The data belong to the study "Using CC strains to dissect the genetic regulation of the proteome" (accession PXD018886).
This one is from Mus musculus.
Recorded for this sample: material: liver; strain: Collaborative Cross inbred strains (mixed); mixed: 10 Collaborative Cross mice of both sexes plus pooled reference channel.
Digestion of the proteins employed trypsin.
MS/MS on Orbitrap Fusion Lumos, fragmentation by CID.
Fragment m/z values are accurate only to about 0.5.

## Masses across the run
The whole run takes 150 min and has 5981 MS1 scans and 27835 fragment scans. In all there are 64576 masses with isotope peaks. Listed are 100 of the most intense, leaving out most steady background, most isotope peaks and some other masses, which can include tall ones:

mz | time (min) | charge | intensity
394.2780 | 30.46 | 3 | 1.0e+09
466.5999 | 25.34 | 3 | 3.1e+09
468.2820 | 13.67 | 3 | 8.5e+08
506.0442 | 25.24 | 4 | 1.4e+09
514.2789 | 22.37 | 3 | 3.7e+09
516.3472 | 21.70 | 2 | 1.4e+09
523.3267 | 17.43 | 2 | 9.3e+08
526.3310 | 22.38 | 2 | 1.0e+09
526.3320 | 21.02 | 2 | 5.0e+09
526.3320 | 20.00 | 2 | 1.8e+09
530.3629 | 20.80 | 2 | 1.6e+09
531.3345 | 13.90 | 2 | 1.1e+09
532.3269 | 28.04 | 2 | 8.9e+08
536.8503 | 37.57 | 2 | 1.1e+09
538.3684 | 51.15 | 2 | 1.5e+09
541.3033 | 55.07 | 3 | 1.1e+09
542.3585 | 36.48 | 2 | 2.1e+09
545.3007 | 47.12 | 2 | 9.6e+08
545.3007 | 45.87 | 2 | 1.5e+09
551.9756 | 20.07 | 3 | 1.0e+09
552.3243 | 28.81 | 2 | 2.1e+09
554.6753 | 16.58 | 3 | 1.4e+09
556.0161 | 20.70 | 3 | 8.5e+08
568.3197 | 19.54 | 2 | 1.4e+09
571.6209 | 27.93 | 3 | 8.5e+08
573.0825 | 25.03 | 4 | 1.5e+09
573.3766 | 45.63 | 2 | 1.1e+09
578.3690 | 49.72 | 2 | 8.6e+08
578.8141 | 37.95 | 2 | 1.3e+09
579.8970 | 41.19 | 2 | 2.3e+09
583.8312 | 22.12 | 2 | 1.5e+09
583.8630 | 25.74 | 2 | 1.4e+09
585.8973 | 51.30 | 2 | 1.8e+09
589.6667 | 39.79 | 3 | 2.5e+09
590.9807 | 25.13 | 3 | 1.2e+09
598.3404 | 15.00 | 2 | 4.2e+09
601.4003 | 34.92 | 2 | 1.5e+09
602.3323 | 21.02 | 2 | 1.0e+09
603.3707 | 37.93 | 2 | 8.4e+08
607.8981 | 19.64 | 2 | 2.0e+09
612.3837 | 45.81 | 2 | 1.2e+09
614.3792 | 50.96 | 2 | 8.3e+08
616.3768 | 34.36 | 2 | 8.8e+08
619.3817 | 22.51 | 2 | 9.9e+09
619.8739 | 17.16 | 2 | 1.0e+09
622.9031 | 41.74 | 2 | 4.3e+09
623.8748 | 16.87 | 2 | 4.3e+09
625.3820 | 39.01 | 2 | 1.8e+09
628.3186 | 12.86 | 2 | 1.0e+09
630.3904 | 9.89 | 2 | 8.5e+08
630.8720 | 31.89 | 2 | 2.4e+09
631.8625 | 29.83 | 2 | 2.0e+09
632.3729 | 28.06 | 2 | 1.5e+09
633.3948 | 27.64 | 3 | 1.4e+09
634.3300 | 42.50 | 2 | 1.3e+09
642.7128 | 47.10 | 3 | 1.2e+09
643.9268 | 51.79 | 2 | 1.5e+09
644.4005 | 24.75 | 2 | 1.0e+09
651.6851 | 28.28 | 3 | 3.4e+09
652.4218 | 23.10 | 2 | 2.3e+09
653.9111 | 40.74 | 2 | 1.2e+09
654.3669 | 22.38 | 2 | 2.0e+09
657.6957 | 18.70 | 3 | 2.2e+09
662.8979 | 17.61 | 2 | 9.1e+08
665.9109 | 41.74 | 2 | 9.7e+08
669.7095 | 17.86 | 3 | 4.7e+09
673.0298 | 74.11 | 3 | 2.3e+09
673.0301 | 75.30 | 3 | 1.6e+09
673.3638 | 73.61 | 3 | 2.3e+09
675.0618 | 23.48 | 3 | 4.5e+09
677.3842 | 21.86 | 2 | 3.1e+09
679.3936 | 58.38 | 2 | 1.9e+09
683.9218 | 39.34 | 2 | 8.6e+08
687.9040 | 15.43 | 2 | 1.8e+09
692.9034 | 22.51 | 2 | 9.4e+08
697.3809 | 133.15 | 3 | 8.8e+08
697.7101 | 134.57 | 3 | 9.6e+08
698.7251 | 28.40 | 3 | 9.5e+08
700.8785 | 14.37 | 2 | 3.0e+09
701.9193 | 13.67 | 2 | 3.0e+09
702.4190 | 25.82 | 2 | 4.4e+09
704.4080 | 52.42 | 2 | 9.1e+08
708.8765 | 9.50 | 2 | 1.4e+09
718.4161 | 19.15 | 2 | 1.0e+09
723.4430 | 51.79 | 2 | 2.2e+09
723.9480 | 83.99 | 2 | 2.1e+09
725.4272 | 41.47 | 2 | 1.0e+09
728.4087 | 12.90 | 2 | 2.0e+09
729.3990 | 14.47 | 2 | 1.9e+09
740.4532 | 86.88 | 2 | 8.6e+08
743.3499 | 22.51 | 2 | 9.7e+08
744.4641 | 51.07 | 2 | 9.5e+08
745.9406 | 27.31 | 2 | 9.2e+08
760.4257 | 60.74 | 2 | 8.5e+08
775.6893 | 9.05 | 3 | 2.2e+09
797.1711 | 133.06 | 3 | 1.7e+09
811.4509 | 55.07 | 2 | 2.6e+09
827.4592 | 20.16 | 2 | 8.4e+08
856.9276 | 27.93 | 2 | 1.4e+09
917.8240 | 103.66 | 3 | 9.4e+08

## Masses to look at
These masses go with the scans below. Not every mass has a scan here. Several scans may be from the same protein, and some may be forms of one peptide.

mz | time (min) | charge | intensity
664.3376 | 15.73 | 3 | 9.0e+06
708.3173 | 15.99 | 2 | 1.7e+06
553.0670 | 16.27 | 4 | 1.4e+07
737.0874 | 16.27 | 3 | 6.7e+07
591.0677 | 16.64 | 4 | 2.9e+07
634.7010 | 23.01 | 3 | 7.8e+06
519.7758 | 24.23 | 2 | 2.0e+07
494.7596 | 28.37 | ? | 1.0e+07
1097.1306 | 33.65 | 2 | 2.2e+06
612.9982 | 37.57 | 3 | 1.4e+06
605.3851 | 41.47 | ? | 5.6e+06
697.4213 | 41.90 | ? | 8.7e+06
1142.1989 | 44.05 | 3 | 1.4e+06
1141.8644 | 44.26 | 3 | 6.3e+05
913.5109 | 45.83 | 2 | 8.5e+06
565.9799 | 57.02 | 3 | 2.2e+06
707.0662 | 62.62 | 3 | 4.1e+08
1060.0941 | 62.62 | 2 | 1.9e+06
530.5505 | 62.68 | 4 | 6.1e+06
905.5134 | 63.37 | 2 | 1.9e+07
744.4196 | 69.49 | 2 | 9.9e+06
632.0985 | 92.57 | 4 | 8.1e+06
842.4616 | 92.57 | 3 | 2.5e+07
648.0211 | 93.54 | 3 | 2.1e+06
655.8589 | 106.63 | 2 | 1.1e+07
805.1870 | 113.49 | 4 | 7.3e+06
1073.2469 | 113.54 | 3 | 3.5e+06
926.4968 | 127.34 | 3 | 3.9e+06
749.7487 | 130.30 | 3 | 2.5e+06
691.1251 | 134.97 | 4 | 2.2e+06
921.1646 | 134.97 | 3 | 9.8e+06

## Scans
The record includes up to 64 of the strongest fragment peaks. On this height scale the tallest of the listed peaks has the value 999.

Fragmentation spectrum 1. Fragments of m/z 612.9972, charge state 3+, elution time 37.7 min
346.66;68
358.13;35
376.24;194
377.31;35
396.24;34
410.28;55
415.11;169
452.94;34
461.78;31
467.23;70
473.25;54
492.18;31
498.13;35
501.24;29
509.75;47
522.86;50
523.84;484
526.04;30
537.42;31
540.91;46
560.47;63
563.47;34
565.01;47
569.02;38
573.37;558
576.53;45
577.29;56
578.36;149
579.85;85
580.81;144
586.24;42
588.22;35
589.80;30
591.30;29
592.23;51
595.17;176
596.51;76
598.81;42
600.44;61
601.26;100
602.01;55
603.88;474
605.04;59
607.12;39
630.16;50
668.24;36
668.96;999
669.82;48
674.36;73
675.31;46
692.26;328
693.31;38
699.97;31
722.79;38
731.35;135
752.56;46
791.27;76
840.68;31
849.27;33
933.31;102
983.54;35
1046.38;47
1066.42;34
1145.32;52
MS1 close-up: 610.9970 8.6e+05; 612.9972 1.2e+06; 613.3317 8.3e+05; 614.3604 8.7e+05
Top candidate: (tmt)-SEEMLNIVNN(deam)SK(tmt)
ID confidence: 80%
Lower-ranked matches: (tmt)-SEEMLNIVN(deam)NSK(tmt) (confidence 20%)
Positional isomers that this scan does not fully resolve.
Peak labels under the best match: 376.24 is y1 | 578.36 is y3 | 692.26 is y4 | 509.75 is y7²⁺ | 933.31 is b6 | 1046.38 is b7 | 523.84 is b7²⁺ | 573.37 is b8²⁺ | 731.35 is b11²⁺ | 377.31 is y1 isotope | 693.31 is y4 isotope

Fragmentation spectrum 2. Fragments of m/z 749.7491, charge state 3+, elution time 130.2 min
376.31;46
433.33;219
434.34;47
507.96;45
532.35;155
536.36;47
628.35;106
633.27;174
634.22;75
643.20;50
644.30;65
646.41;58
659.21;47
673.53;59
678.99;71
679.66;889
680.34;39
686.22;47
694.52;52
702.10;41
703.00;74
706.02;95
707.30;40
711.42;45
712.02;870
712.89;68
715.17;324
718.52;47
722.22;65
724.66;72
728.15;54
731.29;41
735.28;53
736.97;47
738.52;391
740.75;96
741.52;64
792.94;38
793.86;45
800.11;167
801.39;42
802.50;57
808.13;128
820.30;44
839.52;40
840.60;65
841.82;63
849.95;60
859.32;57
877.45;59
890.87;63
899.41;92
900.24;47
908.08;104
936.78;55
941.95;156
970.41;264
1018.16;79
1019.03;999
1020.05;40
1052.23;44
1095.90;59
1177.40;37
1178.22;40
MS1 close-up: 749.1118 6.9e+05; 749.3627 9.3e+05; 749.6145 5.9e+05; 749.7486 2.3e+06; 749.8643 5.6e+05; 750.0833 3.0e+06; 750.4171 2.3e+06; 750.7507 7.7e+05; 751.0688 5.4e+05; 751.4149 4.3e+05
Top candidate: NPPGPWGLPFIGHMLTVGK(tmt)
ID confidence: 99%
Peak labels: 376.31 is y1 | 433.33 is y2 | 633.27 is y4 | 877.45 is y6 | 715.17 is y11²⁺ | 800.11 is y13²⁺ | 941.95 is y15²⁺ | 628.35 is y15³⁺ | 970.41 is y16²⁺ | 1019.03 is y17²⁺ | 679.66 is y17³⁺ | 712.02 is y18³⁺ | 808.13 is b15²⁺ | 908.08 is b17²⁺ | 532.35 is y3 or b10²⁺ | 434.34 is y2 isotope | 634.22 is y4 isotope

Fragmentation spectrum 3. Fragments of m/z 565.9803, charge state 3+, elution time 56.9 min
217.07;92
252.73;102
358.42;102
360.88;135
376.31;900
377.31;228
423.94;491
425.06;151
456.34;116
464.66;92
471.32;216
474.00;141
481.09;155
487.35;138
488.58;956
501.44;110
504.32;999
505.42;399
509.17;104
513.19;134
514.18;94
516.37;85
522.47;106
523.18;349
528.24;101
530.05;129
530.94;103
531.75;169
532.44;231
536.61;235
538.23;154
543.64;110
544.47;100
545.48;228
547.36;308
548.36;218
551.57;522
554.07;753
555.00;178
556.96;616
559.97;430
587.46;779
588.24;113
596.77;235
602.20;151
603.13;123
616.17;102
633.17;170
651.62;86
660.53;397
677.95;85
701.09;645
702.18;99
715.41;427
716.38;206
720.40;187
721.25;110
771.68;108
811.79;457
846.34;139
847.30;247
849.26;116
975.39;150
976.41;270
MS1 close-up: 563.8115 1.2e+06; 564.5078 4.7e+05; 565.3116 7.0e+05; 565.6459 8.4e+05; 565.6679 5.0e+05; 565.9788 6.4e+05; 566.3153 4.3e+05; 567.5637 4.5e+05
Top candidate: (tmt)-IEDFLQSEEK(tmt)
ID confidence: 60%
Peak labels: 376.31 is y1 | 587.46 is b3 | 488.58 is b6²⁺ | 531.75 is b7²⁺ | 487.35 is y2-H2O | 559.97 is parent-H2O³⁺ | 377.31 is y1 isotope

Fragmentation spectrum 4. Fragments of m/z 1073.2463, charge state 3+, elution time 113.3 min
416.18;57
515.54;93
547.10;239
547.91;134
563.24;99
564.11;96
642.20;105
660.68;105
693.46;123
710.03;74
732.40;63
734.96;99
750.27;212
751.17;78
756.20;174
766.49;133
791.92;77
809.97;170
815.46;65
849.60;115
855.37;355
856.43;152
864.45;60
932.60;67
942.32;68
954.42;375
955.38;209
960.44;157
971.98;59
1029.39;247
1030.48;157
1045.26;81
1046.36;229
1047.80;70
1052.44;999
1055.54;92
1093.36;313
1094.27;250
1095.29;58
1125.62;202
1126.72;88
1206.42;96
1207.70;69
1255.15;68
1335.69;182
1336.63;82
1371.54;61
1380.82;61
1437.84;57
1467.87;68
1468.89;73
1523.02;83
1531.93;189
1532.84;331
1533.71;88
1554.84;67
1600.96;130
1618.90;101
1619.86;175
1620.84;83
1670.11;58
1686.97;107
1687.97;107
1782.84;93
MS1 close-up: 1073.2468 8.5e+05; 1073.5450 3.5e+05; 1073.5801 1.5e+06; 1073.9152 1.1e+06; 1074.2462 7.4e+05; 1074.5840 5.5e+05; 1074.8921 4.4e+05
Top candidate: (tmt)-ADIINVVNGPITYSPDILPM(ox)VGPHQGVR
ID confidence: 99%
Peak labels: 693.46 is y6 | 750.27 is y7 | 849.60 is y8 | 1093.36 is y10 | 547.10 is y10²⁺ | 1206.42 is y11 | 1531.93 is y14 | 766.49 is y14²⁺ | 1618.90 is y15 | 809.97 is y15²⁺ | 942.32 is y17²⁺ | 416.18 is b2 | 642.20 is b4 | 756.20 is b5 | 855.37 is b6 | 954.42 is b7 | 1125.62 is b9 | 1335.69 is b11 | 1686.97 is b14 | 732.40 is y7-H2O | 751.17 is y7 isotope | 856.43 is b6 isotope | 955.38 is b7 isotope | 1094.27 is y10 isotope | 1126.72 is b9 isotope | 1336.63 is b11 isotope | 1687.97 is b14 isotope

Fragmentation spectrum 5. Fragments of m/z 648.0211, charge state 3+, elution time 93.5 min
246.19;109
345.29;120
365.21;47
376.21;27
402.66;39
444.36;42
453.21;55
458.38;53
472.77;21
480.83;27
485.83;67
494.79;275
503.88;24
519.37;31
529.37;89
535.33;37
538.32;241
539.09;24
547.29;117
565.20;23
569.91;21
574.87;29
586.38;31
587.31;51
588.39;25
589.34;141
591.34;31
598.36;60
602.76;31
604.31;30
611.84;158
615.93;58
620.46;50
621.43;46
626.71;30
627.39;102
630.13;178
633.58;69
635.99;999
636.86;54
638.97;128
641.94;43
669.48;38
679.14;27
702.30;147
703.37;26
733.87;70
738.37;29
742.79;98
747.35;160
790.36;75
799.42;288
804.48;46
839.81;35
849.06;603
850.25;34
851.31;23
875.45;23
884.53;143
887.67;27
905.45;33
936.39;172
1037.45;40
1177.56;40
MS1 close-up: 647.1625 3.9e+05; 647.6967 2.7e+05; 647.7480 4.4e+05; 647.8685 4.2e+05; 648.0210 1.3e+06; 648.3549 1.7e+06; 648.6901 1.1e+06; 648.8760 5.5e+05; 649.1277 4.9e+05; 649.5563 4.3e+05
Top candidate: (tmt)-AFVTVGTTSFDELVAR
ID confidence: 99%
Peak labels: 246.19 is y2 | 345.29 is y3 | 458.38 is y4 | 587.31 is y5 | 702.30 is y6 | 936.39 is y8 | 1037.45 is y9 | 569.91 is y10²⁺ | 598.36 is y11²⁺ | 547.29 is b3 | 747.35 is b5 | 804.48 is b6 | 905.45 is b7 | 503.88 is b8²⁺ | 742.79 is b12²⁺ | 799.42 is b13²⁺ | 849.06 is b14²⁺ | 884.53 is b15²⁺ | 1177.56 is y11-H2O | 589.34 is y11-H2O²⁺ | 638.97 is y12-H2O²⁺ | 494.79 is b8-H2O²⁺ | 538.32 is b9-H2O²⁺ | 611.84 is b10-H2O²⁺ | 790.36 is b13-H2O²⁺ | 875.45 is b15-H2O²⁺ | 588.39 is y5 isotope | 703.37 is y6 isotope

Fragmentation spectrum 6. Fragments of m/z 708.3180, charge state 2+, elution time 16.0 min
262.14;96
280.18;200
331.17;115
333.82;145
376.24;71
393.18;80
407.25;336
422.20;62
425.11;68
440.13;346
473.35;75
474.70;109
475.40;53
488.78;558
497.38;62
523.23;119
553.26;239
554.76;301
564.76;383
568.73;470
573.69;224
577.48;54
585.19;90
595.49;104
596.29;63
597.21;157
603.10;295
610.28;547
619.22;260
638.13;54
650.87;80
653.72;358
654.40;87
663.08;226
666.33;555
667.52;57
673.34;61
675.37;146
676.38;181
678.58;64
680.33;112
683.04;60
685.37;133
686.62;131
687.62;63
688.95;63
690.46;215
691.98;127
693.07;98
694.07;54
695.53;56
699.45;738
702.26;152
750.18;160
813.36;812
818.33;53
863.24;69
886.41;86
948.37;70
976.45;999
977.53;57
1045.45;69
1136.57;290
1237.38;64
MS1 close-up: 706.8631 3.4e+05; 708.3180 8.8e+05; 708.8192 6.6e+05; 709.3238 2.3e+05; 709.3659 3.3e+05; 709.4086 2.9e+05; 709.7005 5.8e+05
Top candidate: (tmt)-EGHLFYC(cam)TC(cam)
ID confidence: 99%
Peak labels: 280.18 is y2 | 440.13 is y3 | 603.10 is y4 | 750.18 is y5 | 863.24 is y6 | 553.26 is b3 | 666.33 is b4 | 333.82 is b4²⁺ | 813.36 is b5 | 407.25 is b5²⁺ | 976.45 is b6 | 488.78 is b6²⁺ | 1136.57 is b7 | 568.73 is b7²⁺ | 619.22 is b8²⁺ | 262.14 is y2-H2O | 422.20 is y3-H2O | 585.19 is y4-H2O | 331.17 is a1 | 699.45 is parent-H2O²⁺ | 667.52 is b4 isotope | 977.53 is b6 isotope

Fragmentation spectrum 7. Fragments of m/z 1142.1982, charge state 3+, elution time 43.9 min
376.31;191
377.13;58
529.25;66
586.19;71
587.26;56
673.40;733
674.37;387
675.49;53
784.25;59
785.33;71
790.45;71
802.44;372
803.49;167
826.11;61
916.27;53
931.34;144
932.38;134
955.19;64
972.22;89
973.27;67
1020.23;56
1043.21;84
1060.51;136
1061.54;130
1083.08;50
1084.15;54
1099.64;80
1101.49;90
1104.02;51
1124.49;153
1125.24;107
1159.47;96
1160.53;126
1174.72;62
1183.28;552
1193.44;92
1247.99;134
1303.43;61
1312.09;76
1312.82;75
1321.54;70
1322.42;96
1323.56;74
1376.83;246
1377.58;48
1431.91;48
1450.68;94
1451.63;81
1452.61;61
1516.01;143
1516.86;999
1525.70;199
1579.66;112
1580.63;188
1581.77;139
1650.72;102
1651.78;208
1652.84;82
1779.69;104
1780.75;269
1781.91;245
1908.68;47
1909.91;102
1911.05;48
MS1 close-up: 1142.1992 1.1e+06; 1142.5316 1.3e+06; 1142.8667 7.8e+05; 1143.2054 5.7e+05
Top candidate: (tmt)-AEVEEEM(ox)EEEEAEEEQVVEEEPTVK(tmt) at M+1
ID confidence: 75%
Lower-ranked matches: (tmt)-AEVEEEM(ox)EEEEAEEEQ(deam)VVEEEPTVK(tmt) (confidence 20%)
The extra dalton could be deamidation or an isotope peak.
Peak labels under the best match: 376.31 is y1 | 673.40 is y4 | 802.44 is y5 | 1060.51 is y7 | 1159.47 is y8 | 529.25 is b3 | 916.27 is b6 | 1321.54 is b9 | 1450.68 is b10 | 1579.66 is b11 | 1650.72 is b12 | 826.11 is b12²⁺ | 1779.69 is b13 | 1908.68 is b14 | 785.33 is y5-NH3 | 1043.21 is y16-H2O²⁺ | 1303.43 is b9-H2O | 377.13 is y1 isotope | 674.37 is y4 isotope | 803.49 is y5 isotope | 1451.63 is b10 isotope

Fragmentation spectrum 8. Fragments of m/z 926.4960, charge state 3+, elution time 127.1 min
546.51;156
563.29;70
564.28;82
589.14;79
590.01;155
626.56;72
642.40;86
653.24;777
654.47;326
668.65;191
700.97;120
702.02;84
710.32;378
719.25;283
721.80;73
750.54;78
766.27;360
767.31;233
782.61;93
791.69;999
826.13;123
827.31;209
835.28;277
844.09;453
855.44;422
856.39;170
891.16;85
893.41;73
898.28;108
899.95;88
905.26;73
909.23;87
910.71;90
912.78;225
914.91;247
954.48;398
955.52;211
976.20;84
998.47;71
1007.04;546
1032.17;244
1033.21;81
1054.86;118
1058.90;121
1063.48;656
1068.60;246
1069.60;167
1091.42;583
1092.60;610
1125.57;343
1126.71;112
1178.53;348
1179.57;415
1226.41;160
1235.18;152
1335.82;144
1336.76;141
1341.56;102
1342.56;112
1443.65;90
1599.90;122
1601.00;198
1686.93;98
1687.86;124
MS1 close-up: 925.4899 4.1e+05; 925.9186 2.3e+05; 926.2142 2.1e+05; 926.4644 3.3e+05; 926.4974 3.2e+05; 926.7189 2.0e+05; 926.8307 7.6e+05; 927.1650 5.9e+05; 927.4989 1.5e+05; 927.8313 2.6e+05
Relative to scan 4, this peptide measures about 440.25 Da lighter. Shared peaks include scan 4's b4, b7, b9, b11 and b14. Shifted by that mass, divided by the ion's charge: that scan's y10 to 653.24 (y6 here), y11 to 766.27 (y7 here), y14 to 1091.42 (y10 here), y15 to 1178.53 (y11 here), y15²⁺ to 590.01 (y11²⁺ here).
Top candidate: (tmt)-ADIINVVNGPITYSPDILPM(ox)VGPH
ID confidence: 85%
Peak labels: 653.24 is y6 | 766.27 is y7 | 1091.42 is y10 | 1178.53 is y11 | 590.01 is y11²⁺ | 1341.56 is y12 | 721.80 is y13²⁺ | 827.31 is y15²⁺ | 912.78 is y17²⁺ | 642.40 is b4 | 954.48 is b7 | 1125.57 is b9 | 563.29 is b9²⁺ | 1335.82 is b11 | 719.25 is b12²⁺ | 1599.90 is b13 | 1686.93 is b14 | 844.09 is b14²⁺ | 1007.04 is b17²⁺ | 1063.48 is b18²⁺ | 791.69 is b13-H2O²⁺ | 855.44 is b6 or y16²⁺ | 1068.60 is b8 or y20²⁺ | 767.31 is y7 isotope | 955.52 is b7 isotope | 1126.71 is b9 isotope | 1336.76 is b11 isotope | 1687.86 is b14 isotope

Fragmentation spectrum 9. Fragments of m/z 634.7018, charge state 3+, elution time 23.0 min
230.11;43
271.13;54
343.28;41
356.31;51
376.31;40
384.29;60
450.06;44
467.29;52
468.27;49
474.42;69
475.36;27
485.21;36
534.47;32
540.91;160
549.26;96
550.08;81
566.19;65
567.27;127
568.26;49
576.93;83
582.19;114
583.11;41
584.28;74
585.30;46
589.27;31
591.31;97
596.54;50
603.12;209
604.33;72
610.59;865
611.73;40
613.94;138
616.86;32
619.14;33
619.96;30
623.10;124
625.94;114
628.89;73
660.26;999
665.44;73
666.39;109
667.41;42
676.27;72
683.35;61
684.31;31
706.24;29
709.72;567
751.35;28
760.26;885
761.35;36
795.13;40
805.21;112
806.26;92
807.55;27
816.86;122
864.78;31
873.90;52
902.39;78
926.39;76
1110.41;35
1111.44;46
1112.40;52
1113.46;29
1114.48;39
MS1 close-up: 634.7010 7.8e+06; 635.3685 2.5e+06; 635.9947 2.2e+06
Top candidate: VGNLTVVGK(tmt)ESDSVLR
ID confidence: 99%
Peak labels: 474.42 is y4 | 589.27 is y5 | 676.27 is y6 | 805.21 is y7 | 582.19 is y8²⁺ | 610.59 is y9²⁺ | 660.26 is y10²⁺ | 709.72 is y11²⁺ | 760.26 is y12²⁺ | 816.86 is y13²⁺ | 384.29 is b4 | 485.21 is b5 | 584.28 is b6 | 683.35 is b7 | 549.26 is b9²⁺ | 613.94 is b10²⁺ | 567.27 is b6-NH3 | 666.39 is b7-NH3 | 475.36 is y4 isotope | 568.26 is b6-NH3 isotope | 667.41 is b7-NH3 isotope | 684.31 is b7 isotope

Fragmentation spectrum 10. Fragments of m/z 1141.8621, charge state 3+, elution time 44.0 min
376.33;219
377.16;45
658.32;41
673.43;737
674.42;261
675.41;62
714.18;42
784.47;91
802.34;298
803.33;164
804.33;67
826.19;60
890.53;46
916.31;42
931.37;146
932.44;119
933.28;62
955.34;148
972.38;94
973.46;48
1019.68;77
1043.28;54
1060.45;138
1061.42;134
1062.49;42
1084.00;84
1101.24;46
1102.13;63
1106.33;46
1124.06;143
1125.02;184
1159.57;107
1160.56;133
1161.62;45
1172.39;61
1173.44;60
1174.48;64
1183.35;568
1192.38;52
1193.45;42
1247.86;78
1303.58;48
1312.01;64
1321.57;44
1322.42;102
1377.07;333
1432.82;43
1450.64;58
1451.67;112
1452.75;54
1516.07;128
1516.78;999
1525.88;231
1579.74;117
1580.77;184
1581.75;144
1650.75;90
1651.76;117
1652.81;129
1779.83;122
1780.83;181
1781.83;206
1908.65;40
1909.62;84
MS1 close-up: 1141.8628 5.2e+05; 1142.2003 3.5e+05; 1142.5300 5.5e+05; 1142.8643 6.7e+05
Top candidate: (tmt)-AEVEEEM(ox)EEEEAEEEQVVEEEPTVK(tmt)
ID confidence: 99%
Peak labels: 376.33 is y1 | 673.43 is y4 | 802.34 is y5 | 931.37 is y6 | 1060.45 is y7 | 1159.57 is y8 | 658.32 is b4 | 916.31 is b6 | 1192.38 is b8 | 1321.57 is b9 | 1450.64 is b10 | 1579.74 is b11 | 1650.75 is b12 | 826.19 is b12²⁺ | 1779.83 is b13 | 890.53 is b13²⁺ | 1908.65 is b14 | 955.34 is b14²⁺ | 1019.68 is b15²⁺ | 784.47 is y5-H2O | 1174.48 is b8-H2O | 1303.58 is b9-H2O | 1124.06 is b17-H2O²⁺ | 1516.07 is y11 or b24-H2O²⁺ | 377.16 is y1 isotope | 674.42 is y4 isotope | 803.33 is y5 isotope | 1193.45 is b8 isotope

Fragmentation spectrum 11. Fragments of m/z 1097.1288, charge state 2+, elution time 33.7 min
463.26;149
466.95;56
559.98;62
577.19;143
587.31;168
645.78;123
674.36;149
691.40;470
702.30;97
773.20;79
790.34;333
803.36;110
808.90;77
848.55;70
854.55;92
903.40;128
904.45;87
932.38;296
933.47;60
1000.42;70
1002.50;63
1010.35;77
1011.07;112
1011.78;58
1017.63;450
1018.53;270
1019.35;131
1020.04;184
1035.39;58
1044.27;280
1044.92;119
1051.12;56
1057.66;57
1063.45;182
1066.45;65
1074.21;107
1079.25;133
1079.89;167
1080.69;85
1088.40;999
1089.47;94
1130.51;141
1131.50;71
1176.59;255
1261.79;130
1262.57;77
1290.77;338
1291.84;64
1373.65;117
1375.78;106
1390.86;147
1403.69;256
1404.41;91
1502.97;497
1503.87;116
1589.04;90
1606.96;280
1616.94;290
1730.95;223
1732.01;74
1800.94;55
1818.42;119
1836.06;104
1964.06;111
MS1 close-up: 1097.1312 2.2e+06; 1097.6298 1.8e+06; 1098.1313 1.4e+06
Top candidate: (tmt)-K(tmt)SEEMLNIVNNSK(tmt)
ID confidence: 99%
Peak labels: 463.26 is y2 | 577.19 is y3 | 691.40 is y4 | 790.34 is y5 | 903.40 is y6 | 1017.63 is y7 | 1130.51 is y8 | 1261.79 is y9 | 1390.86 is y10 | 1606.96 is y12 | 587.31 is b1 | 674.36 is b2 | 803.36 is b3 | 932.38 is b4 | 1063.45 is b5 | 1176.59 is b6 | 1290.77 is b7 | 645.78 is b7²⁺ | 1403.69 is b8 | 702.30 is b8²⁺ | 1502.97 is b9 | 1616.94 is b10 | 808.90 is b10²⁺ | 1730.95 is b11 | 773.20 is y5-NH3 | 1000.42 is y7-NH3 | 1373.65 is y10-NH3 | 1800.94 is b12-NH3 | 1035.39 is a5 | 1375.78 is a8 | 1088.40 is parent-H2O²⁺ | 933.47 is b4 isotope | 1018.53 is y7 isotope | 1131.50 is y8 isotope | 1291.84 is b7 isotope | 1503.87 is b9 isotope | 1732.01 is b11 isotope

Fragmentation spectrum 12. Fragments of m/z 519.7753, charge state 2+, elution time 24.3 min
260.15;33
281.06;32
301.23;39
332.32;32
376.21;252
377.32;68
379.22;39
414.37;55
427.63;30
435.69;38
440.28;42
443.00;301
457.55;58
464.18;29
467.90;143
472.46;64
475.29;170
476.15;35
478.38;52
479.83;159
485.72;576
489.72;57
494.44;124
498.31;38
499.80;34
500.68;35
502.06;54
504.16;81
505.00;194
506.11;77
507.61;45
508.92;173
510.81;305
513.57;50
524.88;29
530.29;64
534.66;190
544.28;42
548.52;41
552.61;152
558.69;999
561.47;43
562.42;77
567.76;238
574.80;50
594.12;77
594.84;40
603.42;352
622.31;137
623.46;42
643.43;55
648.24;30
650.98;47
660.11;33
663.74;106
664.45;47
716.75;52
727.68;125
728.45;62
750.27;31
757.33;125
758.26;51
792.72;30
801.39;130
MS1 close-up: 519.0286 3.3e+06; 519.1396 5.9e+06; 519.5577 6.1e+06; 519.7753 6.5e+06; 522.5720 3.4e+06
Top candidate: unidentified

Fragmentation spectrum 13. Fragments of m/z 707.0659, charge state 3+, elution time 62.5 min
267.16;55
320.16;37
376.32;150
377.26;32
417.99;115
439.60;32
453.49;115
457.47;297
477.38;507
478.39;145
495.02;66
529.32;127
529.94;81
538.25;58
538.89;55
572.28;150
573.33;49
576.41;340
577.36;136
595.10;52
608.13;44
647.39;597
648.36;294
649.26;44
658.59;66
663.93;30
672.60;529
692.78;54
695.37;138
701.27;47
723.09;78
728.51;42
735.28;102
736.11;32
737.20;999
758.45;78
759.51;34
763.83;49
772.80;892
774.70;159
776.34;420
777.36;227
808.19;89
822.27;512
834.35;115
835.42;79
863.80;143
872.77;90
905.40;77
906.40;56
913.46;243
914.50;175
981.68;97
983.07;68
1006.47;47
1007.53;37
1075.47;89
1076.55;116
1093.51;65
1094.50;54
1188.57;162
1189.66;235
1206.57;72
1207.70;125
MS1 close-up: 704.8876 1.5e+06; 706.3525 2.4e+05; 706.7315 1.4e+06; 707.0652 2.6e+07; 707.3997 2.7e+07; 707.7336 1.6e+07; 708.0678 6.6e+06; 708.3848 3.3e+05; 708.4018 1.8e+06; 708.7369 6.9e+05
Top candidate: (tmt)-NLDYVATSIHEAVTK(tmt)
ID confidence: 99%
Peak labels: 376.32 is y1 | 477.38 is y2 | 576.41 is y3 | 647.39 is y4 | 776.34 is y5 | 913.46 is y6 | 608.13 is y9²⁺ | 774.70 is y12²⁺ | 572.28 is b3 | 735.28 is b4 | 834.35 is b5 | 417.99 is b5²⁺ | 905.40 is b6 | 453.49 is b6²⁺ | 1006.47 is b7 | 1093.51 is b8 | 1206.57 is b9 | 672.60 is b10²⁺ | 737.20 is b11²⁺ | 772.80 is b12²⁺ | 822.27 is b13²⁺ | 872.77 is b14²⁺ | 758.45 is y5-H2O | 1075.47 is b8-H2O | 538.25 is b8-H2O²⁺ | 1188.57 is b9-H2O | 457.47 is b2 or y6²⁺ | 701.27 is parent-H2O³⁺ | 377.26 is y1 isotope | 478.39 is y2 isotope | 573.33 is b3 isotope | 577.36 is y3 isotope | 648.36 is y4 isotope | 736.11 is b4 isotope | 777.36 is y5 isotope | 835.42 is b5 isotope | 906.40 is b6 isotope | 914.50 is y6 isotope | 1007.53 is b7 isotope | 1094.50 is b8 isotope

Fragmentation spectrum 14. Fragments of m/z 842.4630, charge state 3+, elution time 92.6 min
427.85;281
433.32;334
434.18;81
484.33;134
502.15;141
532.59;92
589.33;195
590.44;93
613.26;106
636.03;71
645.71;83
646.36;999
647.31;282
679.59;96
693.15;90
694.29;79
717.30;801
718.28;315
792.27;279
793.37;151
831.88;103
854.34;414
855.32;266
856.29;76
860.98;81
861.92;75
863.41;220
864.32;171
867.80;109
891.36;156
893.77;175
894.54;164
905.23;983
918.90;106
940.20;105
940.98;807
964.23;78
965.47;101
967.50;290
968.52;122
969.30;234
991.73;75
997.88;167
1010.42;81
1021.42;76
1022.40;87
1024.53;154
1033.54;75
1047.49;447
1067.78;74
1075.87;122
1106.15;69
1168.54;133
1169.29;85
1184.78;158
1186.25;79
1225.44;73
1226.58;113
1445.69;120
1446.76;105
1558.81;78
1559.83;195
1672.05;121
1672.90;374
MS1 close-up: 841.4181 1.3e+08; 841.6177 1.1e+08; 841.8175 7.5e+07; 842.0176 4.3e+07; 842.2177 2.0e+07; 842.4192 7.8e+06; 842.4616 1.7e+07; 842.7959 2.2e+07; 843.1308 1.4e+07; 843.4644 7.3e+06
Top candidate: (tmt)-NYWVATGFGYGIIHAGGVGK(tmt)
ID confidence: 99%
Peak labels: 433.32 is y2 | 589.33 is y4 | 646.36 is y5 | 717.30 is y6 | 854.34 is y7 | 427.85 is y7²⁺ | 967.50 is y8 | 484.33 is y8²⁺ | 679.59 is y12²⁺ | 831.88 is y15²⁺ | 867.80 is y16²⁺ | 1010.42 is y18²⁺ | 693.15 is b3 | 792.27 is b4 | 863.41 is b5 | 1021.42 is b7 | 1168.54 is b8 | 1225.44 is b9 | 613.26 is b9²⁺ | 1445.69 is b11 | 1558.81 is b12 | 905.23 is b14²⁺ | 940.98 is b15²⁺ | 969.30 is b16²⁺ | 997.88 is b17²⁺ | 1047.49 is b18²⁺ | 1075.87 is b19²⁺ | 434.18 is y2 isotope | 590.44 is y4 isotope | 647.31 is y5 isotope | 718.28 is y6 isotope | 793.37 is b4 isotope | 855.32 is y7 isotope | 968.52 is y8 isotope | 1446.76 is b11 isotope

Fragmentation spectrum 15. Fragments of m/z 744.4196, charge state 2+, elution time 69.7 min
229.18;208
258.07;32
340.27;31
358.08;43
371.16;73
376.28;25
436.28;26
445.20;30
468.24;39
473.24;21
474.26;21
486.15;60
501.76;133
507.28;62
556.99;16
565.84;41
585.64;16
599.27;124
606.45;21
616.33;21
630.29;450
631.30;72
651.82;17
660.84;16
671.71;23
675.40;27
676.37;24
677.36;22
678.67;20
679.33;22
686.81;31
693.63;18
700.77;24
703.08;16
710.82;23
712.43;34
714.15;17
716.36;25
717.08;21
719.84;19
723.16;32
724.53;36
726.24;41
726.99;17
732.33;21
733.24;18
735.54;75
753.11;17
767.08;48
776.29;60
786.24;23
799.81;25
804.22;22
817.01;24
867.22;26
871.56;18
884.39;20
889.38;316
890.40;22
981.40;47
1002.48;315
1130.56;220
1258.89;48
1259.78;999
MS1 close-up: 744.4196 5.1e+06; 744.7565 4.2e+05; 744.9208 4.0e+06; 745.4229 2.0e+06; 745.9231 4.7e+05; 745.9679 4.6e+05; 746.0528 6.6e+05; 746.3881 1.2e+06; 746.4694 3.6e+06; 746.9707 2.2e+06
Top candidate: (tmt)-NYPATIIQEPL
ID confidence: 99%
Peak labels: 229.18 is y2 | 358.08 is y3 | 486.15 is y4 | 599.27 is y5 | 712.43 is y6 | 981.40 is y9 | 507.28 is b2 | 675.40 is b4 | 776.29 is b5 | 889.38 is b6 | 1002.48 is b7 | 1130.56 is b8 | 1259.78 is b9 | 468.24 is y4-H2O | 890.40 is b6 isotope

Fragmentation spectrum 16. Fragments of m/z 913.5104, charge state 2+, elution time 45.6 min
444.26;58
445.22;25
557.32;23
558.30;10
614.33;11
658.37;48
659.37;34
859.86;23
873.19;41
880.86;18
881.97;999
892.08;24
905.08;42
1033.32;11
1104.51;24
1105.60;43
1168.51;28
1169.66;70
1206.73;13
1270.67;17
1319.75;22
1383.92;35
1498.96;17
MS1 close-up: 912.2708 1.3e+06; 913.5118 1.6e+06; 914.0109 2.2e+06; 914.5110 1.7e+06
Top candidate: (tmt)-VDLTPNYGLTM(ox)K(tmt)
ID confidence: 40%
Lower-ranked matches: (tmt)-VDLTP(ox)NYGLTMK(tmt) (confidence 25%)
Positional isomers that this scan does not fully resolve.
Peak labels under the best match: 1168.51 is y8 | 444.26 is b2 | 557.32 is b3 | 658.37 is b4 | 558.30 is b3 isotope

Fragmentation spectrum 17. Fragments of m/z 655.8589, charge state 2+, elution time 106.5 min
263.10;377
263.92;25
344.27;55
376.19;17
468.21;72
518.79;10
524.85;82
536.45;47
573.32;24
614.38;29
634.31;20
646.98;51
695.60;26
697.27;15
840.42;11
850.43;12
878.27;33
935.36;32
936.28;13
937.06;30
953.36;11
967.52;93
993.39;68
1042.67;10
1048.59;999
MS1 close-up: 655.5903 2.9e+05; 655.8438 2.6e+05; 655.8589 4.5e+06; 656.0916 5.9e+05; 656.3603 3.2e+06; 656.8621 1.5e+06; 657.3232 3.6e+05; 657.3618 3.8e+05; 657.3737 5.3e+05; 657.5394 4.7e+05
Top candidate: (tmt)-NPPGPWGLPF
ID confidence: 85%
Peak labels: 263.10 is y2 | 376.19 is y3 | 967.52 is y9 | 344.27 is b1 | 878.27 is b6 | 935.36 is b7 | 1048.59 is b8 | 646.98 is parent-H2O²⁺ | 936.28 is b7 isotope

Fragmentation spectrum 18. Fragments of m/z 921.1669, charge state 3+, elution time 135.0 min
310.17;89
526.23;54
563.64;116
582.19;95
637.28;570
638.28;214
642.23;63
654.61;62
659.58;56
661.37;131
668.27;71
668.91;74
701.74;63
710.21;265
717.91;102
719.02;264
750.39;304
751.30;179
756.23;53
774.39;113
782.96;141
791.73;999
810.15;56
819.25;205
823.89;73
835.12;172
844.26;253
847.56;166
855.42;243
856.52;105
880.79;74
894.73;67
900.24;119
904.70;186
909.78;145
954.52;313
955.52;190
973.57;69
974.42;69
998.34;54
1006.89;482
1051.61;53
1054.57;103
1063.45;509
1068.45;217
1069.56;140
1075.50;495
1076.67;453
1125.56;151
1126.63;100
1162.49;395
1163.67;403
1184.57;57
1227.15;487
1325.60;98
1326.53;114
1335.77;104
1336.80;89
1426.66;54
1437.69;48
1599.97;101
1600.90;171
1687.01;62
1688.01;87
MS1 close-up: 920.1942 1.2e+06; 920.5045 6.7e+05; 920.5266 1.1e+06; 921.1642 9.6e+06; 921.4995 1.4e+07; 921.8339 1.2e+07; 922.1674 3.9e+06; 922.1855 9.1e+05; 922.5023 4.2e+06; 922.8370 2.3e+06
Against scan 8, the neutral mass is about 15.99 Da lighter. Recurring here: that scan's b9, b11, b12²⁺, b13, b14, b14²⁺, b17²⁺ and b18²⁺. Moved by the same mass, divided by the ion's charge: scan 8's y6 to 637.28, y7 to 750.39, y10 to 1075.50, y11 to 1162.49, y11²⁺ to 582.19.
Top candidate: (tmt)-ADIINVVNGPITYSPDILPMVGPH
ID confidence: 99%
Peak labels: 310.17 is y3 | 637.28 is y6 | 750.39 is y7 | 1075.50 is y10 | 1162.49 is y11 | 582.19 is y11²⁺ | 1325.60 is y12 | 1426.66 is y13 | 819.25 is y15²⁺ | 847.56 is y16²⁺ | 904.70 is y17²⁺ | 642.23 is b4 | 855.42 is b6 | 954.52 is b7 | 1068.45 is b8 | 1125.56 is b9 | 1335.77 is b11 | 719.02 is b12²⁺ | 1599.97 is b13 | 1687.01 is b14 | 844.26 is b14²⁺ | 1006.89 is b17²⁺ | 1063.45 is b18²⁺ | 1227.15 is b21²⁺ | 835.12 is b14-H2O²⁺ | 1054.57 is b18-H2O²⁺ or b18-NH3²⁺ | 638.28 is y6 isotope | 751.30 is y7 isotope | 856.52 is b6 isotope | 955.52 is b7 isotope | 1069.56 is b8 isotope | 1126.63 is b9 isotope | 1336.80 is b11 isotope

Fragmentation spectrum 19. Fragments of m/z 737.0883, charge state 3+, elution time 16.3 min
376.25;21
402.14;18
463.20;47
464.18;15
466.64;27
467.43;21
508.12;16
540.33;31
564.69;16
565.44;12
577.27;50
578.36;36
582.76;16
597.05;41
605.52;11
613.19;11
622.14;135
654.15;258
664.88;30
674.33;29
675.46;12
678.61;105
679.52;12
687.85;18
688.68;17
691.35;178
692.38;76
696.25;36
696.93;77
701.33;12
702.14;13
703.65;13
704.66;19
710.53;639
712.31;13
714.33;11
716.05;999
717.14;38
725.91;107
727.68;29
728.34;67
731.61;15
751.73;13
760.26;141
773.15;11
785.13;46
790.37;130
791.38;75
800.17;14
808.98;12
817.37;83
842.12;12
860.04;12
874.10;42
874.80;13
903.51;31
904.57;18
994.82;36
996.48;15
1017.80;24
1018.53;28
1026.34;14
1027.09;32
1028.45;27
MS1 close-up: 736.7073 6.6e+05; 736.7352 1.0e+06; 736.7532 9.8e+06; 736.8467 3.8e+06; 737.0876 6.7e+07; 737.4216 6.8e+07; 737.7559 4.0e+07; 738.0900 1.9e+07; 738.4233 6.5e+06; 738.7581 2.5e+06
Relative to scan 11, this peptide measures about 16.00 Da heavier. Recurring here: scan 11's y2, y3, y4, y5 and y6. Shifted by that mass, divided by the ion's charge: scan 11's b7²⁺ to 654.15, b8²⁺ to 710.53, b10²⁺ to 817.37.
Top candidate: (tmt)-K(tmt)SEEM(ox)LNIVNNSK(tmt)
ID confidence: 99%
Peak labels: 376.25 is y1 | 463.20 is y2 | 577.27 is y3 | 691.35 is y4 | 790.37 is y5 | 903.51 is y6 | 540.33 is b5²⁺ | 654.15 is b7²⁺ | 710.53 is b8²⁺ | 760.26 is b9²⁺ | 817.37 is b10²⁺ | 874.10 is b11²⁺ | 464.18 is y2 isotope | 692.38 is y4 isotope | 791.38 is y5 isotope | 904.57 is y6 isotope

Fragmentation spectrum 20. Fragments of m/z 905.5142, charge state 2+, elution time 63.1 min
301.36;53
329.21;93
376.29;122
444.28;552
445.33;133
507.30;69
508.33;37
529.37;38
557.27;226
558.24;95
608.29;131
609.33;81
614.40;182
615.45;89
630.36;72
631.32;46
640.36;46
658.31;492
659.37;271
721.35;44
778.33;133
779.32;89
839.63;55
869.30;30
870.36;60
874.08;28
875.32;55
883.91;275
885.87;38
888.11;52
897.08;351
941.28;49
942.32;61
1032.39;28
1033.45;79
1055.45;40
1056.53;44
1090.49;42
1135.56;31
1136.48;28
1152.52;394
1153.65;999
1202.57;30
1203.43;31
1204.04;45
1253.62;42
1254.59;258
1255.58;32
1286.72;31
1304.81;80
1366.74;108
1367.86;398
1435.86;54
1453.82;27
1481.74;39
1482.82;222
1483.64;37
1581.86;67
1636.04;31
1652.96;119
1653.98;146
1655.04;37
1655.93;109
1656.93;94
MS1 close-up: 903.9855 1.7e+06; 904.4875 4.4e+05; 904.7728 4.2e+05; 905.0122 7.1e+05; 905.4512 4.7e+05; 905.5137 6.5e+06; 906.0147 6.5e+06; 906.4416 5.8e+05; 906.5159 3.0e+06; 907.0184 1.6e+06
Top candidate: (tmt)-VDLTPNYGLTMK(tmt)
ID confidence: 99%
Peak labels: 376.29 is y1 | 507.30 is y2 | 608.29 is y3 | 721.35 is y4 | 778.33 is y5 | 1055.45 is y7 | 1152.52 is y8 | 1253.62 is y9 | 1366.74 is y10 | 1481.74 is y11 | 329.21 is b1 | 444.28 is b2 | 557.27 is b3 | 658.31 is b4 | 869.30 is b6 | 1032.39 is b7 | 1202.57 is b9 | 1135.56 is y8-NH3 | 640.36 is b4-H2O | 1286.72 is b10-NH3 | 529.37 is a3 | 630.36 is a4 | 445.33 is b2 isotope | 558.24 is b3 isotope | 659.37 is b4 isotope

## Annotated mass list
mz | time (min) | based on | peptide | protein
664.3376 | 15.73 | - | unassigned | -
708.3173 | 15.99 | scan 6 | (tmt)-EGHLFYC(cam)TC(cam) | Alg13
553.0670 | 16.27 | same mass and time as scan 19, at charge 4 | (tmt)-K(tmt)SEEM(ox)LNIVNNSK(tmt) | Cyp1a2
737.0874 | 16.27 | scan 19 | (tmt)-K(tmt)SEEM(ox)LNIVNNSK(tmt) | Cyp1a2
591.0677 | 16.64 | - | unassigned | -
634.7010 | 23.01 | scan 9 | VGNLTVVGK(tmt)ESDSVLR | Got1
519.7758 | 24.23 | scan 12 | unassigned | -
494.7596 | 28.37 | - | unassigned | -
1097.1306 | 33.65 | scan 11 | (tmt)-K(tmt)SEEMLNIVNNSK(tmt) | Cyp1a2
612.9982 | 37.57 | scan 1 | (tmt)-SEEMLNIVNN(deam)SK(tmt) (site uncertain) | Cyp1a2
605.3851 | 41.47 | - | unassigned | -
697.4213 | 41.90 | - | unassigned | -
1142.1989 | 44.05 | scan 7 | (tmt)-AEVEEEM(ox)EEEEAEEEQVVEEEPTVK(tmt) at M+1 (uncertain) | Nop58
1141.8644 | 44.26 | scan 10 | (tmt)-AEVEEEM(ox)EEEEAEEEQVVEEEPTVK(tmt) | Nop58
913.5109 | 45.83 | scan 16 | (tmt)-VDLTPNYGLTM(ox)K(tmt) (only a guess) | Cyp1a2, if the peptide is right
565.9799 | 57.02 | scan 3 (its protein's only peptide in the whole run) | (tmt)-IEDFLQSEEK(tmt) (uncertain) | Parn, if the peptide is right (rests on one peptide)
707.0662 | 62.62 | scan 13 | (tmt)-NLDYVATSIHEAVTK(tmt) | Got1
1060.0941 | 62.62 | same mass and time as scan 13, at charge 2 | (tmt)-NLDYVATSIHEAVTK(tmt) | Got1
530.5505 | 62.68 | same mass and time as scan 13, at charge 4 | (tmt)-NLDYVATSIHEAVTK(tmt) | Got1
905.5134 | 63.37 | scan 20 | (tmt)-VDLTPNYGLTMK(tmt) | Cyp1a2
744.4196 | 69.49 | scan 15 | (tmt)-NYPATIIQEPL | Dmgdh
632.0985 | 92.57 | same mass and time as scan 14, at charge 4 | (tmt)-NYWVATGFGYGIIHAGGVGK(tmt) | Dmgdh
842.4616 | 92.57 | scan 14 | (tmt)-NYWVATGFGYGIIHAGGVGK(tmt) | Dmgdh
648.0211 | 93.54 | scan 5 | (tmt)-AFVTVGTTSFDELVAR | Alg13
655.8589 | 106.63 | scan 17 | (tmt)-NPPGPWGLPF | Cyp1a2
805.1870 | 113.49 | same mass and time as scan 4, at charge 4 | (tmt)-ADIINVVNGPITYSPDILPM(ox)VGPHQGVR | Dmgdh
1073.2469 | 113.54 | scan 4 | (tmt)-ADIINVVNGPITYSPDILPM(ox)VGPHQGVR | Dmgdh
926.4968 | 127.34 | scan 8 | (tmt)-ADIINVVNGPITYSPDILPM(ox)VGPH | Dmgdh
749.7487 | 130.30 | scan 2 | NPPGPWGLPFIGHMLTVGK(tmt) | Cyp1a2
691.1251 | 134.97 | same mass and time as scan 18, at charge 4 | (tmt)-ADIINVVNGPITYSPDILPMVGPH | Dmgdh
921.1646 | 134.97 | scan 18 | (tmt)-ADIINVVNGPITYSPDILPMVGPH | Dmgdh

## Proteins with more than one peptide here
- Scans 1, 2, 11, 17, 19 and 20: 5 peptides of Cytochrome P450 1A2 (Cyp1a2, P00186). These scans cover residues 40-58, 211-223 and 487-498 of its 513 residues. Scan 16 may belong here too.
- Scans 4, 8, 14, 15 and 18: 4 peptides of Dimethylglycine dehydrogenase, mitochondrial (Dmgdh, Q9DBT9). These scans cover residues 355-402 and 830-840 of its 869 residues.
- Scans 5 and 6: 2 peptides of UDP-N-acetylglucosamine transferase subunit ALG13 (Alg13, Q9D8C3). These scans cover residues 4-19 and 119-127 of its 1166 residues.
- Scans 9 and 13: 2 peptides of Aspartate aminotransferase, cytoplasmic (Got1, P05201). These scans cover residues 268-283 and 397-411 of its 413 residues.